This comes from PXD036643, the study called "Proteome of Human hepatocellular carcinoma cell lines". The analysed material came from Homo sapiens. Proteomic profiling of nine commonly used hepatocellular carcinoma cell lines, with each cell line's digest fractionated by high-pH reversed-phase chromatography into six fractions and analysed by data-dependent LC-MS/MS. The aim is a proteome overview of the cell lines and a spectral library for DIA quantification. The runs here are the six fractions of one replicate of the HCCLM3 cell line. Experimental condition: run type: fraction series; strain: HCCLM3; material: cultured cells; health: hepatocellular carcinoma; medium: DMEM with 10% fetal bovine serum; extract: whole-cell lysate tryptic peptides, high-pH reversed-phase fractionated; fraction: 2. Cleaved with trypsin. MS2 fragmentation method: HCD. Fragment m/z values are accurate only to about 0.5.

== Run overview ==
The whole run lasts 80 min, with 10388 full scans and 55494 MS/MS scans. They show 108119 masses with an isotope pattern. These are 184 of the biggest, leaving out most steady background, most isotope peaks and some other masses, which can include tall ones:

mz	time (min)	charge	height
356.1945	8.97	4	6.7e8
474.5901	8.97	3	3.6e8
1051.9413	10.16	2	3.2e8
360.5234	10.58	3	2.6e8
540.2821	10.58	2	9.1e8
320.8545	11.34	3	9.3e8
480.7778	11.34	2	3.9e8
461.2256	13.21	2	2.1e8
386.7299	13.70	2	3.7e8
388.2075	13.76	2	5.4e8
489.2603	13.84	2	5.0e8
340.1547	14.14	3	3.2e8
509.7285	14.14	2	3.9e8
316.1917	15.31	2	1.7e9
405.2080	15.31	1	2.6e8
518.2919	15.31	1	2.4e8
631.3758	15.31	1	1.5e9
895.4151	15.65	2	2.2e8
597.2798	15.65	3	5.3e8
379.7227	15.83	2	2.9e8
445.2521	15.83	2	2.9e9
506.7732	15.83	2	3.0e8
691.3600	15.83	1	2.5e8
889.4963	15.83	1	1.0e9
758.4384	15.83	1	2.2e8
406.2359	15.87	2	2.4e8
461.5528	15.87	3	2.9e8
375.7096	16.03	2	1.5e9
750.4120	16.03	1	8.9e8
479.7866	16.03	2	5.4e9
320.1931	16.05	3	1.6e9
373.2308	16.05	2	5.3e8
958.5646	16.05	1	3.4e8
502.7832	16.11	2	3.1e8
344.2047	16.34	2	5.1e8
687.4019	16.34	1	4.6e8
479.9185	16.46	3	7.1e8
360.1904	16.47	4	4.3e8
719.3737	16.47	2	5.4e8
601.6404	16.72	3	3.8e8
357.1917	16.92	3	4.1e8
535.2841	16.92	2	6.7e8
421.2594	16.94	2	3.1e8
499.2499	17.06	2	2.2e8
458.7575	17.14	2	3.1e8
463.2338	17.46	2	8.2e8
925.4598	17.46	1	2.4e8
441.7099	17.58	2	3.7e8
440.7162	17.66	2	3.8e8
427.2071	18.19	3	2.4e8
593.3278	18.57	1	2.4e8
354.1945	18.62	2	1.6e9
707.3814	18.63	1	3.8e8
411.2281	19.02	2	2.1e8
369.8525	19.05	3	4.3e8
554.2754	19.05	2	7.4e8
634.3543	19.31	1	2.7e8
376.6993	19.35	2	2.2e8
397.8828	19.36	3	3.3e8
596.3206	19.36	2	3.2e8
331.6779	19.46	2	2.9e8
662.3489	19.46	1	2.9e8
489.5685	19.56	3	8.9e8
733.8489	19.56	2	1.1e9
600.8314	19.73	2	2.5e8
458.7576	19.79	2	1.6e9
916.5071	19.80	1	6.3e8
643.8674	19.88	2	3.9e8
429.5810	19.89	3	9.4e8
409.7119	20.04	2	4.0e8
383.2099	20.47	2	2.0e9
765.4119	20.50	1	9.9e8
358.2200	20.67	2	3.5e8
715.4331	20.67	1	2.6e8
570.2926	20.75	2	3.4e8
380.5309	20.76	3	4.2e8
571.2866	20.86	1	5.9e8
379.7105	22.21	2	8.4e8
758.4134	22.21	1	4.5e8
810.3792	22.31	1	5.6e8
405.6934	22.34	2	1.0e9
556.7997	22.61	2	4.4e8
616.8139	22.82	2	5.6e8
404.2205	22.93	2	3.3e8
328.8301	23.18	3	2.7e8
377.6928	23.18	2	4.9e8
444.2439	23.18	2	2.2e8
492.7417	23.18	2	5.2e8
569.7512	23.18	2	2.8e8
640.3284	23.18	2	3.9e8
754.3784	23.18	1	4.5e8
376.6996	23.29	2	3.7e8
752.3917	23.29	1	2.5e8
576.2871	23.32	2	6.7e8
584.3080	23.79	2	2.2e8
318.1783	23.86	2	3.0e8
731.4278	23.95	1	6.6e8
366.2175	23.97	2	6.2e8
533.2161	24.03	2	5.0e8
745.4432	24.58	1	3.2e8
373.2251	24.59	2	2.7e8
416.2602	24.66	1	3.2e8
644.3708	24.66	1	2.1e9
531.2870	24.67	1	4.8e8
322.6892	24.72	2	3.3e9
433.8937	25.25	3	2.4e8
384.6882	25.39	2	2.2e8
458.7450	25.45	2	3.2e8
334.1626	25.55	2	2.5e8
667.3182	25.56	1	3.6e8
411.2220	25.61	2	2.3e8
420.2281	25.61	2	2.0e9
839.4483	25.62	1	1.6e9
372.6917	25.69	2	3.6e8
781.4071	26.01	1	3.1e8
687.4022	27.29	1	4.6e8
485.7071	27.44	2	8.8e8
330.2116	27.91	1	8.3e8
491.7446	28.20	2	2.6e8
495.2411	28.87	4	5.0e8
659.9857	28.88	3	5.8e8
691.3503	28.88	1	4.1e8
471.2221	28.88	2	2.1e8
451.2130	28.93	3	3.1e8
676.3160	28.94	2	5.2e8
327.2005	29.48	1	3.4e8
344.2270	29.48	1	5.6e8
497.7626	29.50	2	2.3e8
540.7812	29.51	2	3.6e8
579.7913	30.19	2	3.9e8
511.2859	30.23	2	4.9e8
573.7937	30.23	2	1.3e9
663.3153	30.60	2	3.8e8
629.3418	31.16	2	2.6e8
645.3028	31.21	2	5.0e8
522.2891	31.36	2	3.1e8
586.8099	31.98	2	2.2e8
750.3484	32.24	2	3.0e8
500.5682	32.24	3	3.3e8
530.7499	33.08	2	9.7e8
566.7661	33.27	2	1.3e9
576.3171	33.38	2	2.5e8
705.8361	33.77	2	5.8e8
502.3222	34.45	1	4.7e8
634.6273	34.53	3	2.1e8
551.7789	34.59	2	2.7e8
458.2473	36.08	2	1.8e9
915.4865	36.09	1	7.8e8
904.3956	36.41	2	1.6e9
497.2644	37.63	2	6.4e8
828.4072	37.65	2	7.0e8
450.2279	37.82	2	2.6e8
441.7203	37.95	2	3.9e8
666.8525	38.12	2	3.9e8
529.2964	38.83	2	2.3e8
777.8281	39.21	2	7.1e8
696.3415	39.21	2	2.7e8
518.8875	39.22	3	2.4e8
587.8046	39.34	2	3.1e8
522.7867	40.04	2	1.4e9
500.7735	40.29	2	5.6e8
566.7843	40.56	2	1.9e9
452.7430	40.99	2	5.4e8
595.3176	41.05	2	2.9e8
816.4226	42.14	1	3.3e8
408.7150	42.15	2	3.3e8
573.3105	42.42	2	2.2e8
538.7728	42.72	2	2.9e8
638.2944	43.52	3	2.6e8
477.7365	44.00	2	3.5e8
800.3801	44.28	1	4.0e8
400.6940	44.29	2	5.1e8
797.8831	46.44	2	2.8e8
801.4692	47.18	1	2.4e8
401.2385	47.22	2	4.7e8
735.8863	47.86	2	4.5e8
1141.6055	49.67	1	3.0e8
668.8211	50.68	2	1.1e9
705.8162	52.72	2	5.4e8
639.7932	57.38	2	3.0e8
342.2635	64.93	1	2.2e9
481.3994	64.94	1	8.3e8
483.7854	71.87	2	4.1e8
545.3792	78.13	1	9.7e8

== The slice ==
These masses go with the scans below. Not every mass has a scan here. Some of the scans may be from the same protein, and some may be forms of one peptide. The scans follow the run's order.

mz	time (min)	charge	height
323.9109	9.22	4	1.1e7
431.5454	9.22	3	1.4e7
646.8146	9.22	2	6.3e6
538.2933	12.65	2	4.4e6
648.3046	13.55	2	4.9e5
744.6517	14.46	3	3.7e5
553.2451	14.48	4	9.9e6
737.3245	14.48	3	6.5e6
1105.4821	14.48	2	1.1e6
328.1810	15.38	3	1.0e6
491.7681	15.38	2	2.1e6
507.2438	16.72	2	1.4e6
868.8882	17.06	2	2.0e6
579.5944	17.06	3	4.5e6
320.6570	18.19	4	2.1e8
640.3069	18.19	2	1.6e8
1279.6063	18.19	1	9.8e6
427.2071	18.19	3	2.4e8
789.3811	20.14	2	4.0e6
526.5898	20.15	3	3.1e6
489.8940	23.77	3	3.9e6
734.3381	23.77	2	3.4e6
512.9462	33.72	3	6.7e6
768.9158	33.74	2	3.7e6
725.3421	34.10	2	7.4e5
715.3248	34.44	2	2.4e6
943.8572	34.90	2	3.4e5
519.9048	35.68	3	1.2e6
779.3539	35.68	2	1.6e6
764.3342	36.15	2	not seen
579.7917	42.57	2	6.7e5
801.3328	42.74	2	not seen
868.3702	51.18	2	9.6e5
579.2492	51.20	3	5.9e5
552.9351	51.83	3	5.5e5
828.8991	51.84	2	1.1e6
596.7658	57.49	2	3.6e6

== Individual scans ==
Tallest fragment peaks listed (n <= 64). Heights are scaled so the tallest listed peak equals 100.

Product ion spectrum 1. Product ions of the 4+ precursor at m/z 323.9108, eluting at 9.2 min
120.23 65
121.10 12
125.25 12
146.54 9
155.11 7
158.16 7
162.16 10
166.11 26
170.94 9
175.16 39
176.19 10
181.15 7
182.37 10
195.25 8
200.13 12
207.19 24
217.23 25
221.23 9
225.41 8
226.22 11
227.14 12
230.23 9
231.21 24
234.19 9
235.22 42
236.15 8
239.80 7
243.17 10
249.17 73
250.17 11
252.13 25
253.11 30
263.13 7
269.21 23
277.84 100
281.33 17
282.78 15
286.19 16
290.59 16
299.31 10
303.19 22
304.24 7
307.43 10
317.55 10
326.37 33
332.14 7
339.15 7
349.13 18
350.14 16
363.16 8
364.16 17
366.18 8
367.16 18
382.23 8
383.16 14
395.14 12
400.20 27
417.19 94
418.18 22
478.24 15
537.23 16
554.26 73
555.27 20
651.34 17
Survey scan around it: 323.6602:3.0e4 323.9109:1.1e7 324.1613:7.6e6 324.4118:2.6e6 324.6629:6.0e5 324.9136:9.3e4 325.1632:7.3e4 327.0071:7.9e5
Top candidate: KHDNFPHNQR
Estimated confidence: high, 99%
Peak assignments: {"immonium F": 120.23, "y1-NH3": 158.16, "y1": 175.16, "b2-NH3": 249.17, "y4++": 277.84, "y2-NH3": 286.19, "y2": 303.19, "y5++": 326.37, "b3-H2O": 363.16, "b3-NH3": 364.16, "y3-NH3 or y6++": 400.20, "y3": 417.19, "y3 isotope": 418.18, "b4-NH3": 478.24, "y4-NH3": 537.23, "y4": 554.26, "y4 isotope": 555.27, "y5": 651.34}

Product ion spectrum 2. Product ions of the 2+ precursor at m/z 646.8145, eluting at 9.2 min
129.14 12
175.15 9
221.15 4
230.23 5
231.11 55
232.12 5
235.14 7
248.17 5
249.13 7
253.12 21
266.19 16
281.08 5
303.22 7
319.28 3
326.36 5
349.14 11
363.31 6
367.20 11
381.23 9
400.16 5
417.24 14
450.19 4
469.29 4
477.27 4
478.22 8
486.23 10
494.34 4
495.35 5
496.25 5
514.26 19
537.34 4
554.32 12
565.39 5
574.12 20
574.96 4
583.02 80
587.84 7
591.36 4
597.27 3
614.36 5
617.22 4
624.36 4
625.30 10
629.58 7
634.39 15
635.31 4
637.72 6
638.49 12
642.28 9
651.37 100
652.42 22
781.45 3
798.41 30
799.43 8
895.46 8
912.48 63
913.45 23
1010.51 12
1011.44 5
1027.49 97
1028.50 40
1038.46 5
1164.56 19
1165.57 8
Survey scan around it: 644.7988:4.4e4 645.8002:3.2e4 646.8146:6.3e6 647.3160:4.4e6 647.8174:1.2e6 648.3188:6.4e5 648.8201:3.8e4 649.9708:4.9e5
Same neutral mass as scan 1, in a different charge state and at about the same time. Recurring here: that scan's y1, y2, y3, y4, y5 and y5++.
Top candidate: KHDNFPHNQR
Estimated confidence: high, 99%
Peak assignments: {"y1": 175.15, "b2-H2O": 248.17, "b2-NH3": 249.13, "b2": 266.19, "y2": 303.22, "y5++": 326.36, "b3-H2O": 363.31, "b3": 381.23, "y3": 417.24, "b4-H2O": 477.27, "b4-NH3": 478.22, "b4": 495.35, "y8++": 514.26, "y4-NH3": 537.34, "y4": 554.32, "y9++": 583.02, "a5": 614.36, "b5-H2O": 624.36, "b5-NH3": 625.30, "y5-NH3": 634.39, "y5-NH3 isotope": 635.31, "b5": 642.28, "y5": 651.37, "y5 isotope": 652.42, "y6-NH3": 781.45, "y6": 798.41, "y6 isotope": 799.43, "y7-NH3": 895.46, "y7": 912.48, "y7 isotope": 913.45, "y8-NH3": 1010.51, "y8-NH3 isotope": 1011.44, "y8": 1027.49, "y8 isotope": 1028.50, "y9": 1164.56, "y9 isotope": 1165.57}

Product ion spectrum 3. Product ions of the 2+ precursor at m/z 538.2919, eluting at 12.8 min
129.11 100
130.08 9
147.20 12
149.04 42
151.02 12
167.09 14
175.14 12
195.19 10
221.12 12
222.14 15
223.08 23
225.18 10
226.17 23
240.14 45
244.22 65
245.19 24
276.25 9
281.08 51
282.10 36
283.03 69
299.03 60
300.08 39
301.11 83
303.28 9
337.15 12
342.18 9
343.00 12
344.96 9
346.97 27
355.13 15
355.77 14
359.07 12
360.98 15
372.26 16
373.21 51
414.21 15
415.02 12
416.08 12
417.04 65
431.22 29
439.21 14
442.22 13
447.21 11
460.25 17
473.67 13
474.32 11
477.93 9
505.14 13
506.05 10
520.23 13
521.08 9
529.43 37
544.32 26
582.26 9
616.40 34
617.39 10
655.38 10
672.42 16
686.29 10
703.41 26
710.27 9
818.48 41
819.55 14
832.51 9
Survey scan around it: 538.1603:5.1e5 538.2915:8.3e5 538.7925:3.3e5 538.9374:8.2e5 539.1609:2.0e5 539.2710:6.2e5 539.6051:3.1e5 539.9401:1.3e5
Top candidate: EKDSPFKPK
Estimated confidence: high, 99%
Peak assignments: {"y1-H2O": 129.11, "y1": 147.20, "y2-H2O": 226.17, "b2-H2O": 240.14, "y2": 244.22, "b3-H2O": 355.13, "y3": 372.26, "b3": 373.21, "b4-H2O": 442.22, "b4": 460.25, "p-H2O++": 529.43, "y5": 616.40, "y5 isotope": 617.39, "y6": 703.41, "y7": 818.48, "y7 isotope": 819.55, "b7": 832.51}

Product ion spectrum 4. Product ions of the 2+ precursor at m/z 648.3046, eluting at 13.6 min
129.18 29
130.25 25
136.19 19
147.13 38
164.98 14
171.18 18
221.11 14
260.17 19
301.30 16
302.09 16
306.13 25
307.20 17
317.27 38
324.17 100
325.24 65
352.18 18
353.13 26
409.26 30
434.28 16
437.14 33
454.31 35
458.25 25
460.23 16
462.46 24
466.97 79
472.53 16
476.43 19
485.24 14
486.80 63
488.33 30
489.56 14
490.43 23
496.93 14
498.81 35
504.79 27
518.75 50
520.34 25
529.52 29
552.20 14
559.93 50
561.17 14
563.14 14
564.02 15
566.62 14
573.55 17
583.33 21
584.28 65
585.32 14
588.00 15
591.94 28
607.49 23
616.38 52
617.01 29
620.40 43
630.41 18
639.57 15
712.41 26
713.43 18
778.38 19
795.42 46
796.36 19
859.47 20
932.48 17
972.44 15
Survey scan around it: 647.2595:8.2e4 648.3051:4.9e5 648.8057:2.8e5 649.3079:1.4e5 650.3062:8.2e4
Top candidate: IGEHM[+15.9949]EEHGIK
Estimated confidence: high, 99%
Peak assignments: {"y1-H2O": 129.18, "y1": 147.13, "b2": 171.18, "y2": 260.17, "y3": 317.27, "a4": 409.26, "b4": 437.14, "y4": 454.31, "y8++": 498.81, "b9++": 518.75, "y5": 583.33, "b5": 584.28, "b5 isotope": 585.32, "y10++": 591.94, "p-H2O++": 639.57, "y6": 712.41, "y7": 859.47}

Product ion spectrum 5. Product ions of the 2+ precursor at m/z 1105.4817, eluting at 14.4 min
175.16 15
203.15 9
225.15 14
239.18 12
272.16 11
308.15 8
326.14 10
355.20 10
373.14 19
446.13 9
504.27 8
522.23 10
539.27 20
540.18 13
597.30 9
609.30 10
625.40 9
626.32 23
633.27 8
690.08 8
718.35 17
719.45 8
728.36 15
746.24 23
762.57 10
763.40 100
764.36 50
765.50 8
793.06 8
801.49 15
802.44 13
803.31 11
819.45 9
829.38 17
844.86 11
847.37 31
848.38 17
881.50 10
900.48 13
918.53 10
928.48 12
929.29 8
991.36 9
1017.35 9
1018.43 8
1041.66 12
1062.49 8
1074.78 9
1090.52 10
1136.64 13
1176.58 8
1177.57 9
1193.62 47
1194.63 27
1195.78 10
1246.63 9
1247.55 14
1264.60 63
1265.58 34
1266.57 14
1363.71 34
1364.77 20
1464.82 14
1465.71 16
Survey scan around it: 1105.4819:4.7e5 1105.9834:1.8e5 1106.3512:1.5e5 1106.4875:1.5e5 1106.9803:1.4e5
Top candidate: DSSTMSHTVAGGGSGDHSHQVR
Estimated confidence: high, 99%
Peak assignments: {"y1": 175.16, "b2": 203.15, "b3-H2O": 272.16, "b4-H2O": 373.14, "b5-H2O": 504.27, "b5": 522.23, "y4": 539.27, "y12++": 597.30, "b6": 609.30, "y5": 626.32, "a7": 718.35, "b7-H2O": 728.36, "b7": 746.24, "y6": 763.40, "y6 isotope": 764.36, "y16++": 801.49, "a8": 819.45, "b8-H2O": 829.38, "y17++": 844.86, "b8": 847.37, "b8 isotope": 848.38, "a9 or y8-NH3": 918.53, "b9-H2O": 928.48, "b9-H2O isotope": 929.29, "b10": 1017.35, "y10-NH3": 1062.49, "y11": 1136.64, "y12-NH3": 1176.58, "y12": 1193.62, "y12 isotope": 1194.63, "y13-H2O": 1246.63, "y13-NH3 or a14": 1247.55, "y13": 1264.60, "y13 isotope": 1265.58, "y14": 1363.71, "y14 isotope": 1364.77, "y15": 1464.82, "y15 isotope": 1465.71}

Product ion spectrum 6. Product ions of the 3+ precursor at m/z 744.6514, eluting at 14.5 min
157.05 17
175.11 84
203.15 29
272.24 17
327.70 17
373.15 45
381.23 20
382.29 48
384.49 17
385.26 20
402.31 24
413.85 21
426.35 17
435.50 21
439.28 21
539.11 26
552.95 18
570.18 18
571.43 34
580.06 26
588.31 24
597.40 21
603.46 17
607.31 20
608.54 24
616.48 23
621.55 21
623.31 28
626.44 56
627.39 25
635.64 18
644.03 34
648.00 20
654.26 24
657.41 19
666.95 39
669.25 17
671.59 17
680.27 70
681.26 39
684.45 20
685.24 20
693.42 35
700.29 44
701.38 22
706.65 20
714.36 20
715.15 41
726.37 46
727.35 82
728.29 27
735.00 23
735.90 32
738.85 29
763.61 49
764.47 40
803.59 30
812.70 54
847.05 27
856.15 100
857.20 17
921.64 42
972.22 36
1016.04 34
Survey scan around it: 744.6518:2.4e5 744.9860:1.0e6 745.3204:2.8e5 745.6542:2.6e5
Compared with scan 5, the neutral mass is about 21.98 Da heavier. Shared peaks include that scan's b2, y5 and y6. Shifted by that mass, divided by the ion's charge: scan 5's y12++ to 608.54, y16++ to 812.70, y17++ to 856.15.
Top candidate: DSSTMSHTVAGGGSGDHSHQVR + a sodium ion in place of a proton (+21.982 Da) (site open)
Estimated confidence: fairly high, 90%
Peak assignments: {"y1 or a2": 175.11, "b2": 203.15, "b3-H2O": 272.24, "y6++": 382.29, "y3-NH3": 385.26, "y3": 402.31, "y11++": 580.06, "y12++": 608.54, "y5": 626.44, "y5 isotope": 627.39, "y13++": 644.03, "b15++": 666.95, "y14++": 693.42, "y21+++": 706.65, "p-H2O+++": 738.85, "y6": 763.61, "y16++": 812.70, "y17++": 856.15, "y18++": 921.64, "y19++": 972.22}

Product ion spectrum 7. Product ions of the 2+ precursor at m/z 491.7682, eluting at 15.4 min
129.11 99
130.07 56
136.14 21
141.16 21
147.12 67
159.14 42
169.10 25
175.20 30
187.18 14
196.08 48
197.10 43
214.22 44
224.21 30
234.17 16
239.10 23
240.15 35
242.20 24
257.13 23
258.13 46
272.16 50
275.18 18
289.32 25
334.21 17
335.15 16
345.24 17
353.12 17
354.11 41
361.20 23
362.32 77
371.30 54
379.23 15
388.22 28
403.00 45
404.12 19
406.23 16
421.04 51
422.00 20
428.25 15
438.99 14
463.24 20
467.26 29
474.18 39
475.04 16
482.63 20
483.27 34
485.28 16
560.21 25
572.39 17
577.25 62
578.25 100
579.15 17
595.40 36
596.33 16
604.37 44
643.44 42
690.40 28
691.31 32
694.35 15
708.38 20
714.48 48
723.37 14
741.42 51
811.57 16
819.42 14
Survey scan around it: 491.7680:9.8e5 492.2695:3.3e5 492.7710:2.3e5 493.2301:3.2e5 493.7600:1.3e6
Top candidate: QLHTDLQK
Estimated confidence: high, 99%
Peak assignments: {"y1-H2O": 129.11, "y1": 147.12, "a2": 214.22, "b2-H2O": 224.21, "b2": 242.20, "y2-H2O": 257.13, "y2": 275.18, "b3-H2O": 361.20, "b3": 379.23, "y3": 388.22, "b4-NH3": 463.24, "y4-H2O": 485.28, "b5": 595.40, "b5 isotope": 596.33, "y5": 604.37, "b6-H2O": 690.40, "b6": 708.38, "y6-H2O": 723.37, "y6": 741.42, "b7-NH3": 819.42}

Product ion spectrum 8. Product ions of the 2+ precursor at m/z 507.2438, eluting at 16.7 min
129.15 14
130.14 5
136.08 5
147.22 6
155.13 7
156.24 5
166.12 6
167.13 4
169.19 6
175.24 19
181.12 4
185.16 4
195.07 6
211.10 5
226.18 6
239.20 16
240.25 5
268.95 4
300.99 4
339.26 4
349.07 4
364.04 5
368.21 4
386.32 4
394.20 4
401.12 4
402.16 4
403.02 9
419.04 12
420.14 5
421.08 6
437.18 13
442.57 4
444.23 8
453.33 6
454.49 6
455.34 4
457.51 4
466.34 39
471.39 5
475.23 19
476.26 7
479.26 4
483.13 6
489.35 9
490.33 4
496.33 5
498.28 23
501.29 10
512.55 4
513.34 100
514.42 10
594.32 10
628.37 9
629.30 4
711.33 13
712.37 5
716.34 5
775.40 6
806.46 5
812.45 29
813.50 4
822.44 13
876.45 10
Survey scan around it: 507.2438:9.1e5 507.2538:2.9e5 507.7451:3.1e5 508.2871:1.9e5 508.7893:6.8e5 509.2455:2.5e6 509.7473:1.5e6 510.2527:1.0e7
Top candidate: HTM[+15.9949]DPQLR
Estimated confidence: high, 99%
Peak assignments: {"y1": 175.24, "a2": 211.10, "b2": 239.20, "b3-H2O": 368.21, "b3": 386.32, "b4-H2O": 483.13, "y4-NH3": 496.33, "p-H2O++": 498.28, "b4": 501.29, "y4": 513.34, "y4 isotope": 514.42, "y5": 628.37, "y5 isotope": 629.30, "y6": 775.40, "b7-NH3": 822.44, "y7": 876.45}

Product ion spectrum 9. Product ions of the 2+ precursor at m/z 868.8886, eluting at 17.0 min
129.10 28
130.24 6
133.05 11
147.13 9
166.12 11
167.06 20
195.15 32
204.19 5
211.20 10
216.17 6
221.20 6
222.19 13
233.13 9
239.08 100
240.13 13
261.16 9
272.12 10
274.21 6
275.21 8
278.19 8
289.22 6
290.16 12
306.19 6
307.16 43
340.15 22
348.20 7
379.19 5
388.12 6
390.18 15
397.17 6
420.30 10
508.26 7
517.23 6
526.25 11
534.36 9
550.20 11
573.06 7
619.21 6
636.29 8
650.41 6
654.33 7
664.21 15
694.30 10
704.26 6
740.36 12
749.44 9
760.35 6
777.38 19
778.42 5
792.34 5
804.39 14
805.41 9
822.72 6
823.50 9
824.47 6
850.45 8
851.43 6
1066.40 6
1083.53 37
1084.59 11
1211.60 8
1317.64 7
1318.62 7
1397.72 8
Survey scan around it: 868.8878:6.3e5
Top candidate: THTGEKPYEC[+57.0215]NIC[+57.0215]K
Estimated confidence: high, 99%
Peak assignments: {"y1-H2O": 129.10, "y1": 147.13, "a2": 211.20, "b2-H2O": 221.20, "b2": 239.08, "y2-H2O": 289.22, "y2-NH3": 290.16, "y2": 307.16, "b3": 340.15, "b4-H2O": 379.19, "b4": 397.17, "y3": 420.30, "b5-H2O": 508.26, "y4-NH3": 517.23, "b5": 526.25, "y4": 534.36, "b6-H2O": 636.29, "b6": 654.33, "y5": 694.30, "y6": 823.50, "y6 isotope": 824.47, "y8-NH3": 1066.40, "y8": 1083.53, "y8 isotope": 1084.59, "y9": 1211.60, "b11": 1317.64, "b11 isotope": 1318.62, "y11": 1397.72}

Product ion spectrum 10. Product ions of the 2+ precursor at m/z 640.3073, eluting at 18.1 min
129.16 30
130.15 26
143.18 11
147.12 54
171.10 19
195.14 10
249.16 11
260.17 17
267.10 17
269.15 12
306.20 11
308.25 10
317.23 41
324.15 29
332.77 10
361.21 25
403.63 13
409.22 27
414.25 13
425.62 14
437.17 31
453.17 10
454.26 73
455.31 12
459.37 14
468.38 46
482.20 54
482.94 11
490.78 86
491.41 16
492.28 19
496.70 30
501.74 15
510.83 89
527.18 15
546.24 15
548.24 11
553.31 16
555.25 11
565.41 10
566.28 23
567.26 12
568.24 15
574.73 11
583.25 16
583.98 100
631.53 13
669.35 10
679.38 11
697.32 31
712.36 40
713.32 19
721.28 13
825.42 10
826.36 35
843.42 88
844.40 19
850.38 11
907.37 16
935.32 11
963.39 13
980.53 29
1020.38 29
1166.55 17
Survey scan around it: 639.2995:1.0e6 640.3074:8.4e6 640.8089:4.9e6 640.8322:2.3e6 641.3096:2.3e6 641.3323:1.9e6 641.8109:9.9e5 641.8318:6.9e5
Against scan 4, the neutral mass is about 15.99 Da lighter. The peaks in common include scan 4's b2, b4, y1, y2, y3, y4, y5 and y6. Shifted by that mass, divided by the ion's charge: that scan's b5 to 568.24, b9++ to 510.83, y7 to 843.42, y8++ to 490.78, y10++ to 583.98.
Top candidate: IGEHMEEHGIK
Estimated confidence: high, 99%
Peak assignments: {"y1-H2O": 129.16, "a2": 143.18, "y1": 147.12, "b2": 171.10, "y2": 260.17, "y3": 317.23, "a4": 409.22, "b4": 437.17, "y4": 454.26, "y4 isotope": 455.31, "b8++": 482.20, "y8++": 490.78, "b9++": 510.83, "y9++": 555.25, "y5-NH3": 566.28, "b5": 568.24, "y5": 583.25, "y10++": 583.98, "p-H2O++": 631.53, "a6": 669.35, "b6-H2O": 679.38, "b6": 697.32, "y6": 712.36, "y6 isotope": 713.32, "y7-H2O": 825.42, "b7": 826.36, "y7": 843.42, "y7 isotope": 844.40, "b8": 963.39, "y8": 980.53, "b9": 1020.38, "y10": 1166.55}

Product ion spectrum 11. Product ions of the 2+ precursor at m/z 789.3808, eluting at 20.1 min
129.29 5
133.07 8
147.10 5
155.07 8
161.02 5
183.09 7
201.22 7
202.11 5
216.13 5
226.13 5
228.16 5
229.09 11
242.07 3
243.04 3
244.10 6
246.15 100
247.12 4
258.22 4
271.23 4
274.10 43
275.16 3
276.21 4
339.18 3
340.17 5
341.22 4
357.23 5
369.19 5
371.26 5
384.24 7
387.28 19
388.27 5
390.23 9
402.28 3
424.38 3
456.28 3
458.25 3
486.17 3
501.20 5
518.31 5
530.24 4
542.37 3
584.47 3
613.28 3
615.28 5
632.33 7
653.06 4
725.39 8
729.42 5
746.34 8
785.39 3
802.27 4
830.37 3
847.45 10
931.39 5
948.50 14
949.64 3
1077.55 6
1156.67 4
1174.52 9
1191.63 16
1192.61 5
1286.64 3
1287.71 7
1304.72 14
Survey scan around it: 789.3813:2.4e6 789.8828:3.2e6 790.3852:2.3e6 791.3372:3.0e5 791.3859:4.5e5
Top candidate: C[+57.0215]LLNETTNNKNEK
Estimated confidence: high, 99%
Peak assignments: {"a1": 133.07, "y1": 147.10, "a2": 246.15, "y2-H2O": 258.22, "b2": 274.10, "y2": 276.21, "b3-H2O": 369.19, "b3": 387.28, "b3 isotope": 388.27, "y3": 390.23, "y7++": 424.38, "y4": 518.31, "b5-NH3": 613.28, "y5-NH3": 615.28, "y5": 632.33, "y6-NH3": 729.42, "y6": 746.34, "y7-NH3": 830.37, "y7": 847.45, "y8-NH3": 931.39, "y8": 948.50, "y8 isotope": 949.64, "y9": 1077.55, "y10-NH3": 1174.52, "y10": 1191.63, "y10 isotope": 1192.61, "y11-H2O": 1286.64, "y11-NH3": 1287.71, "y11": 1304.72}

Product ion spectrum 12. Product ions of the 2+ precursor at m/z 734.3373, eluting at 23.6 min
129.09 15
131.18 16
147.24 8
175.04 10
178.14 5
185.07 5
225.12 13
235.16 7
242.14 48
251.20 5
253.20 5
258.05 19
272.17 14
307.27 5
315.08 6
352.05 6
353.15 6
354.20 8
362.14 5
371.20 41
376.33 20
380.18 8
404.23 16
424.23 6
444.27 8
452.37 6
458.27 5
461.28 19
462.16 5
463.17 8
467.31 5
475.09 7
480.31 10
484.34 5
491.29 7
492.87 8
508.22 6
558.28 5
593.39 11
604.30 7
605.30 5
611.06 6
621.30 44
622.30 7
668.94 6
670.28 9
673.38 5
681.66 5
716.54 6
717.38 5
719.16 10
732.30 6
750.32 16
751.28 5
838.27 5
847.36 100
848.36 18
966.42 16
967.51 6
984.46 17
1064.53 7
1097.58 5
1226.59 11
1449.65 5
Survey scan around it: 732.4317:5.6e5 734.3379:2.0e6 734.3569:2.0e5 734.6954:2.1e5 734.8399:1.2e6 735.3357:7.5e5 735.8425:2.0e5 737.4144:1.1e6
Top candidate: LQEIHPEC[+57.0215]GPC[+57.0215]K
Estimated confidence: high, 99%
Peak assignments: {"y1-H2O": 129.09, "y1": 147.24, "b2-NH3": 225.12, "b2": 242.14, "y2": 307.27, "b3-NH3": 354.20, "b3": 371.20, "y3": 404.23, "y4-NH3": 444.27, "y4": 461.28, "y4 isotope": 462.16, "b4-NH3": 467.31, "b4": 484.34, "y8++": 492.87, "a5": 593.39, "y5": 621.30, "y5 isotope": 622.30, "y6-H2O": 732.30, "y6": 750.32, "y6 isotope": 751.28, "y7": 847.36, "y7 isotope": 848.36, "y8-H2O": 966.42, "y8-H2O isotope": 967.51, "y8": 984.46, "b9": 1064.53, "y9": 1097.58, "y10": 1226.59}

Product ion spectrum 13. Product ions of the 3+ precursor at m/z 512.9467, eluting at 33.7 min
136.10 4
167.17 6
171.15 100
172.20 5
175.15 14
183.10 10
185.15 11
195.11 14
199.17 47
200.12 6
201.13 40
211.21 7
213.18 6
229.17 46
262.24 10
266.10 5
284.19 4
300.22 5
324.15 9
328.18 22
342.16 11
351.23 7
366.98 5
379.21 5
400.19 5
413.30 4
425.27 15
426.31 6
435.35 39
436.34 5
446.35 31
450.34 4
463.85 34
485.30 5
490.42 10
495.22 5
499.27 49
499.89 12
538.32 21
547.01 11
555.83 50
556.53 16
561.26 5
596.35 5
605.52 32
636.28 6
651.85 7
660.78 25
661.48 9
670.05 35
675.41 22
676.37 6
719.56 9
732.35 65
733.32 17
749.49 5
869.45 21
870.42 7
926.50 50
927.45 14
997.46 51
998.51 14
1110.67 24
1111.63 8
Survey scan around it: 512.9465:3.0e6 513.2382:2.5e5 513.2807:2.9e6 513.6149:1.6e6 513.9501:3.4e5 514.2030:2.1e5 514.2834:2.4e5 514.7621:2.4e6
Top candidate: VVEVLAGHGHLYSR
Estimated confidence: high, 99%
Peak assignments: {"immonium Y": 136.10, "a2": 171.15, "y1": 175.15, "b2": 199.17, "y3++": 213.18, "y2": 262.24, "a3": 300.22, "b3": 328.18, "y3": 425.27, "y7++": 435.35, "y8++": 463.85, "y9-H2O++": 490.42, "y9++": 499.27, "y4": 538.32, "y10-H2O++": 547.01, "y10++": 555.83, "y11-H2O++": 596.35, "y11++": 605.52, "y12++": 670.05, "y5": 675.41, "y5 isotope": 676.37, "y13++": 719.56, "y6": 732.35, "y6 isotope": 733.32, "y7": 869.45, "y7 isotope": 870.42, "y8": 926.50, "y8 isotope": 927.45, "y9": 997.46, "y9 isotope": 998.51, "y10": 1110.67, "y10 isotope": 1111.63}

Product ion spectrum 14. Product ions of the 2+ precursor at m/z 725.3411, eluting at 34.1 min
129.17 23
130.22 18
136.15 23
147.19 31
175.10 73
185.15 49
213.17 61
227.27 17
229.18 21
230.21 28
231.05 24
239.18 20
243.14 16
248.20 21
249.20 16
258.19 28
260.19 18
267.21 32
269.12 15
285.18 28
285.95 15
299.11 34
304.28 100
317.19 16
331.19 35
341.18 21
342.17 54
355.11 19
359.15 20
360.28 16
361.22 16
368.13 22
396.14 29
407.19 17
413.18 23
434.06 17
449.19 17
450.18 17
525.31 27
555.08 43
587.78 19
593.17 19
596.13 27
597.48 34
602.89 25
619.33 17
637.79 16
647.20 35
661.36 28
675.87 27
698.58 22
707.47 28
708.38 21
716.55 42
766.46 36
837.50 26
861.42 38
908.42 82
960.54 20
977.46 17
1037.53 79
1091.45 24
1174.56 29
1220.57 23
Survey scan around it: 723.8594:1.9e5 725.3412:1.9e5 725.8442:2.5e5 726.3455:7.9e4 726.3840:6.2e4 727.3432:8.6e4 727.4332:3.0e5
Top candidate: QFHEAAYLADER
Estimated confidence: high, 99%
Peak assignments: {"immonium Y": 136.15, "y1": 175.10, "a2": 248.20, "b2-H2O": 258.19, "y2": 304.28, "b3-NH3": 396.14, "b3": 413.18, "b4-NH3": 525.31, "y10++": 587.78, "y11++": 661.36, "p-H2O++": 716.55, "y6": 766.46, "y7": 837.50, "y8": 908.42, "b8": 960.54, "y9": 1037.53, "y10": 1174.56}

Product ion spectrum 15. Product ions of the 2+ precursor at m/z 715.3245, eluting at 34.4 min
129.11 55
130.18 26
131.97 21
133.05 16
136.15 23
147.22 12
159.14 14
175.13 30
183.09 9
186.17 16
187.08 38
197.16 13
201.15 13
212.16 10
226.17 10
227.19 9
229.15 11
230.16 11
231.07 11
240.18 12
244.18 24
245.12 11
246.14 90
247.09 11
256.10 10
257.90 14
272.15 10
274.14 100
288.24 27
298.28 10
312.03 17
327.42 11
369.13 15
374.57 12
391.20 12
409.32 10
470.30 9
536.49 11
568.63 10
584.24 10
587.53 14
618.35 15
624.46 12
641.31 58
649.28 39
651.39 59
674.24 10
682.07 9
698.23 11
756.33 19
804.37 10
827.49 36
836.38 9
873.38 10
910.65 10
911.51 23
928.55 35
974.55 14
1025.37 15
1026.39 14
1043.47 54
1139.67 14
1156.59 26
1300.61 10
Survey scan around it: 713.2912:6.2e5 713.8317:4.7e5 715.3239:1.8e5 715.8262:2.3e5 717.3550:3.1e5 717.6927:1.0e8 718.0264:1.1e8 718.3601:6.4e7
Top candidate: SWIDTADGSANHR
Estimated confidence: high, 99%
Peak assignments: {"immonium W": 159.14, "y1": 175.13, "a2": 246.14, "b2-H2O": 256.10, "b2": 274.14, "b3-H2O": 369.13, "y5": 584.24, "y6": 641.31, "b6": 674.24, "y7": 756.33, "y8": 827.49, "y9": 928.55, "y10": 1043.47, "y11": 1156.59}

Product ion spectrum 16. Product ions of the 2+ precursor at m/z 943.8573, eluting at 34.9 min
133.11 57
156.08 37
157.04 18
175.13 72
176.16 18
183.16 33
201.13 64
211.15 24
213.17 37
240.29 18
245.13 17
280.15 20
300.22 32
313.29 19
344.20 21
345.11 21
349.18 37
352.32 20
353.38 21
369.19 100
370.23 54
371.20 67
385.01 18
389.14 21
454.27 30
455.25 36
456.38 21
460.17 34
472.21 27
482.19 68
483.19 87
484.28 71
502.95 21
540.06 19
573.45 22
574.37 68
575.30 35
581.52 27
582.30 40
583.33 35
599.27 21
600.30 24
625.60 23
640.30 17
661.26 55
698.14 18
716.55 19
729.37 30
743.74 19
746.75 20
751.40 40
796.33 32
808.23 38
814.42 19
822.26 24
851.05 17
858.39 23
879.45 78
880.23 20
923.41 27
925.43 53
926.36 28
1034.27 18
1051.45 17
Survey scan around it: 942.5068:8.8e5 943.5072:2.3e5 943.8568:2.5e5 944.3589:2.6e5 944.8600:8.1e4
Top candidate: EVC[+57.0215]STC[+57.0215]VQDFSNC[+57.0215]SGH
Estimated confidence: high, 99%
Peak assignments: {"y1": 156.08, "a2": 201.13, "b2-H2O": 211.15, "y2": 213.17, "y3": 300.22, "b3-H2O": 371.20, "b3": 389.14, "y4": 460.17, "y5": 574.37, "y6": 661.26, "y7": 808.23, "y15++": 879.45, "y8": 923.41, "y9": 1051.45}

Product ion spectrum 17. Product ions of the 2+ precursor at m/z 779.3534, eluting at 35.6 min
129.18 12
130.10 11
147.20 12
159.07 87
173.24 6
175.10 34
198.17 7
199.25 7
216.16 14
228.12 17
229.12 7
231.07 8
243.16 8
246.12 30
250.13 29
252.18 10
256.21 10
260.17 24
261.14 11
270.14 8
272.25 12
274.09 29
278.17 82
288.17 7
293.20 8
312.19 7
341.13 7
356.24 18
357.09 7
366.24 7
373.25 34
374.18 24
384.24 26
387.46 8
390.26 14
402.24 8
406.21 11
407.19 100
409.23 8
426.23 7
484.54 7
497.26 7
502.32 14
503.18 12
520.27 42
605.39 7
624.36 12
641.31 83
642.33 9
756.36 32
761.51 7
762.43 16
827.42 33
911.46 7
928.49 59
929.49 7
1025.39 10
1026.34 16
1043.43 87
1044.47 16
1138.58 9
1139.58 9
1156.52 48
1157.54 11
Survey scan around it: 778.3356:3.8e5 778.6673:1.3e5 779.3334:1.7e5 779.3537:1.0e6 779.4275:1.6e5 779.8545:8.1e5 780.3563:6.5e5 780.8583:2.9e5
Relative to scan 15, the neutral mass is about 128.06 Da heavier. Recurring here: scan 15's y1, y6, y7, y8, y9, y10 and y11. Shifted by that mass: that scan's b2 to 402.24 (b4 here).
Top candidate: GASWIDTADGSANHR
Estimated confidence: high, 99%
Peak assignments: {"b2": 129.18, "immonium W": 159.07, "y1": 175.10, "b3-H2O": 198.17, "b3": 216.16, "y2": 312.19, "b4-H2O": 384.24, "b4": 402.24, "y3-NH3": 409.23, "y3": 426.23, "y6-NH3": 624.36, "y6": 641.31, "y6 isotope": 642.33, "y7": 756.36, "y8": 827.42, "y9-NH3": 911.46, "y9": 928.49, "y9 isotope": 929.49, "y10-H2O": 1025.39, "y10-NH3": 1026.34, "y10": 1043.43, "y10 isotope": 1044.47, "y11-H2O": 1138.58, "y11-NH3": 1139.58, "y11": 1156.52, "y11 isotope": 1157.54}

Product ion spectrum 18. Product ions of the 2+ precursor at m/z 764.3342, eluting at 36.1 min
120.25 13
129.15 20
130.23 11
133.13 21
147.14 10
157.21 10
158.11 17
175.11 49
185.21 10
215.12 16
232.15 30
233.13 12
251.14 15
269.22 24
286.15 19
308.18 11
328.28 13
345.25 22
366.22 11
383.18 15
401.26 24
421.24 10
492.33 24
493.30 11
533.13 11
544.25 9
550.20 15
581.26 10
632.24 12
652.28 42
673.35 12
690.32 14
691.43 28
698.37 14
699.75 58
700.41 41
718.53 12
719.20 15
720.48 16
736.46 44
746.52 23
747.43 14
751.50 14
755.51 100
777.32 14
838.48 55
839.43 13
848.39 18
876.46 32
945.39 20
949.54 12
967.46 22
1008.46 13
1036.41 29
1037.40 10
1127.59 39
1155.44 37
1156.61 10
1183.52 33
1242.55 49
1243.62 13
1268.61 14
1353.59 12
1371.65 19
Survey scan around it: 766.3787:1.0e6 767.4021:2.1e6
Top candidate: ERDC[+57.0215]ESVC[+57.0215]FIGR
Estimated confidence: high, 99%
Peak assignments: {"immonium F": 120.25, "y1-H2O": 157.21, "y1-NH3": 158.11, "y1": 175.11, "y2-NH3": 215.12, "y2": 232.15, "b2-NH3": 269.22, "b2": 286.15, "y3-NH3": 328.28, "y3": 345.25, "b3-H2O": 383.18, "b3": 401.26, "y4": 492.33, "b4-NH3": 544.25, "y5": 652.28, "b5-NH3": 673.35, "b5": 690.32, "y11++": 699.75, "y6": 751.50, "p-H2O++": 755.51, "b6": 777.32, "y7": 838.48, "y7 isotope": 839.43, "a7": 848.39, "b7": 876.46, "y8": 967.46, "a8": 1008.46, "b8": 1036.41, "b8 isotope": 1037.40, "y9": 1127.59, "b9": 1183.52, "y10": 1242.55, "y10 isotope": 1243.62, "a10": 1268.61, "b11": 1353.59}

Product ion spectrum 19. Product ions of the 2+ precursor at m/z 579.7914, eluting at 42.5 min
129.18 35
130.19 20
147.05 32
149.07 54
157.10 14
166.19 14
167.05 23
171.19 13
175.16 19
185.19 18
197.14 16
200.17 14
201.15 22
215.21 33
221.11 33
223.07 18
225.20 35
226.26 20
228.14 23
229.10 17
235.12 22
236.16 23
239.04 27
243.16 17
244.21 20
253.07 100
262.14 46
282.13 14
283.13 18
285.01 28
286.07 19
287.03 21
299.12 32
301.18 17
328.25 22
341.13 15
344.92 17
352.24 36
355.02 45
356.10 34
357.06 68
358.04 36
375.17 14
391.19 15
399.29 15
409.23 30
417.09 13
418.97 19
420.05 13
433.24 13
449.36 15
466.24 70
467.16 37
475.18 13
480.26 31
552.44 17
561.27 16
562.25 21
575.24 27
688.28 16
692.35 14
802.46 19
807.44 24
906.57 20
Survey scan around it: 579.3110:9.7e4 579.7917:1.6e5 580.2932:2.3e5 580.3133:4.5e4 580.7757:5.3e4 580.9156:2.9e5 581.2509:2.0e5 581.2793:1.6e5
Top candidate: DHVDIVAFDK
Estimated confidence: high, 99%
Peak assignments: {"y1-H2O": 129.18, "y1": 147.05, "a2": 225.20, "b2-H2O": 235.12, "b2": 253.07, "y2": 262.14, "b3": 352.24, "y3-H2O": 391.19, "y3": 409.23, "y4": 480.26, "y5-H2O": 561.27, "b5-H2O or y5-NH3": 562.25, "y6": 692.35, "y7": 807.44, "y8": 906.57}

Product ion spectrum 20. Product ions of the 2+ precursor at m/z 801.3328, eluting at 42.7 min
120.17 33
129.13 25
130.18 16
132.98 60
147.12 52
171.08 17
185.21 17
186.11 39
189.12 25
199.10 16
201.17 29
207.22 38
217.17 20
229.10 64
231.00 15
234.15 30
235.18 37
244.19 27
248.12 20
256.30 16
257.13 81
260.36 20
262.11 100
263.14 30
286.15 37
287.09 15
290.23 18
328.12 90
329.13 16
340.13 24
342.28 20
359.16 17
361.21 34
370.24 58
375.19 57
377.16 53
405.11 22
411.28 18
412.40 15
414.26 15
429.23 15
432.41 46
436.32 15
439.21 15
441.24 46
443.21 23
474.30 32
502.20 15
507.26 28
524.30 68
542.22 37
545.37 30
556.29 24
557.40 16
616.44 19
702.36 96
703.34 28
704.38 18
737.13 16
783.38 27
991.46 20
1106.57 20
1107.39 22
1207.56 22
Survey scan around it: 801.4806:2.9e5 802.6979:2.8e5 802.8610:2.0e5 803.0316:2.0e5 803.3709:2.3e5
Top candidate: FSC[+57.0215]TDC[+57.0215]EPMVIDK
Estimated confidence: high, 99%
Peak assignments: {"y1-H2O": 129.13, "y1": 147.12, "a2": 207.22, "b2-H2O": 217.17, "b2": 235.18, "y2-H2O": 244.19, "y2": 262.11, "y3": 375.19, "b3-H2O": 377.16, "y4": 474.30, "y6": 702.36, "y6 isotope": 703.34, "y8": 991.46, "y9": 1106.57, "y10": 1207.56}

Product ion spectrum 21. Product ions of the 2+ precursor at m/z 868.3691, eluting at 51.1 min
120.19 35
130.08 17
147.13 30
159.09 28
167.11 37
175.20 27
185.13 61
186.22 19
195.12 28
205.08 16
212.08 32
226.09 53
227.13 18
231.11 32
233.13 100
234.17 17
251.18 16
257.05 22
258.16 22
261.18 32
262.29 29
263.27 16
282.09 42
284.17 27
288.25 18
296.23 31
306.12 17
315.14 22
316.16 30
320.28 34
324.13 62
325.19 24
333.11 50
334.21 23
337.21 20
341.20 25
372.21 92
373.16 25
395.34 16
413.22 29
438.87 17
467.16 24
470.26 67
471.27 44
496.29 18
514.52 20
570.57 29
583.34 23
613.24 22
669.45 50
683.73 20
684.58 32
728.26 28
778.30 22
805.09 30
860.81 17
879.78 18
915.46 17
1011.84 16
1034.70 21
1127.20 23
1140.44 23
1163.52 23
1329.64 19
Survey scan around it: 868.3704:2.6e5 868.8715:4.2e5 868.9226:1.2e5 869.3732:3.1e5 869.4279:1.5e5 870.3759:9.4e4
Top candidate: EMFGDQNDDTLHWK
Estimated confidence: high, 99%
Peak assignments: {"immonium F": 120.19, "y1-NH3": 130.08, "y1": 147.13, "immonium W": 159.09, "a2": 233.13, "b2": 261.18, "y2-H2O": 315.14, "y2-NH3": 316.16, "y2": 333.11, "y3": 470.26, "y4": 583.34, "y5": 684.58}

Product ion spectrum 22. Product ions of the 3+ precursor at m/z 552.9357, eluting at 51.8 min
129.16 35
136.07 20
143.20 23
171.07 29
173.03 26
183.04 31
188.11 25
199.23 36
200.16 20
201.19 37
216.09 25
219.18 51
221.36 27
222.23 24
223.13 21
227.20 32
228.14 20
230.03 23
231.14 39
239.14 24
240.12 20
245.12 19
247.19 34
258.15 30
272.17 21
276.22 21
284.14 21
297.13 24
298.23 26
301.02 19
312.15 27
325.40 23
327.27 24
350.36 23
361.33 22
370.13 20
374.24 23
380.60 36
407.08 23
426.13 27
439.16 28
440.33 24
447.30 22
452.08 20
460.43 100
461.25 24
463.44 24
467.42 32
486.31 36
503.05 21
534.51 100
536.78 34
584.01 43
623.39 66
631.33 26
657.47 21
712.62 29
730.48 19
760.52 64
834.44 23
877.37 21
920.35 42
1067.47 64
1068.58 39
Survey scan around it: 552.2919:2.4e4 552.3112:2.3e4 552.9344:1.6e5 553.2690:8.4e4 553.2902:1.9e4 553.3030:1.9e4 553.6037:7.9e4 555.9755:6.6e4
Top candidate: NTQFVFC[+57.0215]HYVVSR
Estimated confidence: high, 99%
Peak assignments: {"immonium Y": 136.07, "a2": 188.11, "b2": 216.09, "y2-NH3": 245.12, "y3": 361.33, "y6++": 380.60, "y4": 460.43, "y4 isotope": 461.25, "y8++": 534.51, "y9++": 584.01, "y5": 623.39, "y10++": 657.47, "y6": 760.52, "y7": 920.35, "y8": 1067.47, "y8 isotope": 1068.58}

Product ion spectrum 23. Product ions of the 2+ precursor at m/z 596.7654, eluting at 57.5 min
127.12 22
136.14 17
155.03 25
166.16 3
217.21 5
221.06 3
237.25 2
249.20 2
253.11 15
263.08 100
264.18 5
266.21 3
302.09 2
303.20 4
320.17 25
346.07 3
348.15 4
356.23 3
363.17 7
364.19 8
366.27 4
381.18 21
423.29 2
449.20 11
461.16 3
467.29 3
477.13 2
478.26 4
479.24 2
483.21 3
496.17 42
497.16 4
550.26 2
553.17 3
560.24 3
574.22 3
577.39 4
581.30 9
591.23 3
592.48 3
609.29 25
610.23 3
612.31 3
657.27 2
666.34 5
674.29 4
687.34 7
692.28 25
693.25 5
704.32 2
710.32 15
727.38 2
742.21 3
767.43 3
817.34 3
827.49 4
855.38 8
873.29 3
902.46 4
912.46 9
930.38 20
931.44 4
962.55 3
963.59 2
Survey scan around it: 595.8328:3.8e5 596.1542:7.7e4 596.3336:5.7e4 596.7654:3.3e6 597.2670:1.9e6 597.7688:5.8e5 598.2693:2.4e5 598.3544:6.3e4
Top candidate: DQHDLTYGPF
Estimated confidence: high, 99%
Peak assignments: {"immonium Y": 136.14, "y1": 166.16, "y2": 263.08, "y3": 320.17, "b3-H2O": 363.17, "b3-NH3": 364.19, "b3": 381.18, "b4-H2O": 478.26, "y4": 483.21, "b4": 496.17, "b4 isotope": 497.16, "a5": 581.30, "b5-H2O": 591.23, "b5": 609.29, "b5 isotope": 610.23, "b6-H2O": 692.28, "b6": 710.32, "b7-H2O": 855.38, "b7": 873.29, "a8": 902.46, "b8-H2O": 912.46, "b8": 930.38}

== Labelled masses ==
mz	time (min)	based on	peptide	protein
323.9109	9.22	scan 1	KHDNFPHNQR	TSNAX
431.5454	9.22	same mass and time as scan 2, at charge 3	KHDNFPHNQR	TSNAX
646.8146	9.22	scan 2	KHDNFPHNQR	TSNAX
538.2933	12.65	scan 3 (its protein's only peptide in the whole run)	EKDSPFKPK	RBBP5 (rests on one peptide)
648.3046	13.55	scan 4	IGEHM[+15.9949]EEHGIK	TXNRD1
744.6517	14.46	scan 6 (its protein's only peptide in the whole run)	DSSTMSHTVAGGGSGDHSHQVR with a sodium ion in place of a proton (+21.982 Da); the site is not settled	PRKCI (rests on one peptide)
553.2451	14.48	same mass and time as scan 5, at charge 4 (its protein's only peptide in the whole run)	DSSTMSHTVAGGGSGDHSHQVR	PRKCI (rests on one peptide)
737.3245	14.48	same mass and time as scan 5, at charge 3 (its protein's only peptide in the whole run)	DSSTMSHTVAGGGSGDHSHQVR	PRKCI (rests on one peptide)
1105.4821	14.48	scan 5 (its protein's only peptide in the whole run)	DSSTMSHTVAGGGSGDHSHQVR	PRKCI (rests on one peptide)
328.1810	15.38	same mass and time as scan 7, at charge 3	QLHTDLQK	SIPA1L3
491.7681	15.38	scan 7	QLHTDLQK	SIPA1L3
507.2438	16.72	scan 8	HTM[+15.9949]DPQLR	FASN
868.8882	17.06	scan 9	THTGEKPYEC[+57.0215]NIC[+57.0215]K	ZBTB7A
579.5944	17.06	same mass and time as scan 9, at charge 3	THTGEKPYEC[+57.0215]NIC[+57.0215]K	ZBTB7A
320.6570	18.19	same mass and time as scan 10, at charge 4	IGEHMEEHGIK	TXNRD1
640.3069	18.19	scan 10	IGEHMEEHGIK	TXNRD1
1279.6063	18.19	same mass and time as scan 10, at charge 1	IGEHMEEHGIK	TXNRD1
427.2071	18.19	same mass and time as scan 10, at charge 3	IGEHMEEHGIK	TXNRD1
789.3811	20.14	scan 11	C[+57.0215]LLNETTNNKNEK	POLR1A
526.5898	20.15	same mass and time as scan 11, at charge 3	C[+57.0215]LLNETTNNKNEK	POLR1A
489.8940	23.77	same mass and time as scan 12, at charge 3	LQEIHPEC[+57.0215]GPC[+57.0215]K	GTF3C1
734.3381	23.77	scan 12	LQEIHPEC[+57.0215]GPC[+57.0215]K	GTF3C1
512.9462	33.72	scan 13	VVEVLAGHGHLYSR	FASN
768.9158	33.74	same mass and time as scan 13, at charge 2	VVEVLAGHGHLYSR	FASN
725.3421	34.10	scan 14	QFHEAAYLADER	SLC4A2
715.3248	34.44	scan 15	SWIDTADGSANHR	SUMF2
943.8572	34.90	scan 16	EVC[+57.0215]STC[+57.0215]VQDFSNC[+57.0215]SGH	POLR1A
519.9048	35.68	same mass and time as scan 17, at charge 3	GASWIDTADGSANHR	SUMF2
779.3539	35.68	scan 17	GASWIDTADGSANHR	SUMF2
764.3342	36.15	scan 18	ERDC[+57.0215]ESVC[+57.0215]FIGR	GTF3C1
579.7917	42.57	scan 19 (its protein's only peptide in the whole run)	DHVDIVAFDK	DENND4B (rests on one peptide)
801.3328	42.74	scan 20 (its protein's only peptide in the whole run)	FSC[+57.0215]TDC[+57.0215]EPMVIDK	INTS6 (rests on one peptide)
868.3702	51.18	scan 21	EMFGDQNDDTLHWK	IL13RA1
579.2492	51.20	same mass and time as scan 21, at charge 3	EMFGDQNDDTLHWK	IL13RA1
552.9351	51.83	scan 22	NTQFVFC[+57.0215]HYVVSR	CYP27A1
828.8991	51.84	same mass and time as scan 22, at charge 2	NTQFVFC[+57.0215]HYVVSR	CYP27A1
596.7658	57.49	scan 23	DQHDLTYGPF	CYP27A1

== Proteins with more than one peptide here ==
- Scans 8 and 13: 2 peptides of Fatty acid synthase (FASN, P49327). These scans cover residues 73-80 and 1242-1255 of its 2511 residues.
- Scans 11 and 16: 2 peptides of DNA-directed RNA polymerase I subunit RPA1 (POLR1A, O95602). These scans cover residues 62-77 and 1562-1574 of its 1720 residues.
- Scans 12 and 18: 2 peptides of General transcription factor 3C polypeptide 1 (GTF3C1, Q12789). These scans cover residues 310-321 and 1974-1985 of its 2109 residues.
- Scans 15 and 17: 2 peptides of Inactive C-alpha-formylglycine-generating enzyme 2 (SUMF2, Q8NBJ7). These scans cover residues 254-268 of its 301 residues.
- Scans 22 and 23: 2 peptides of Sterol 26-hydroxylase, mitochondrial (CYP27A1, Q02318). These scans cover residues 138-147 and 421-433 of its 531 residues.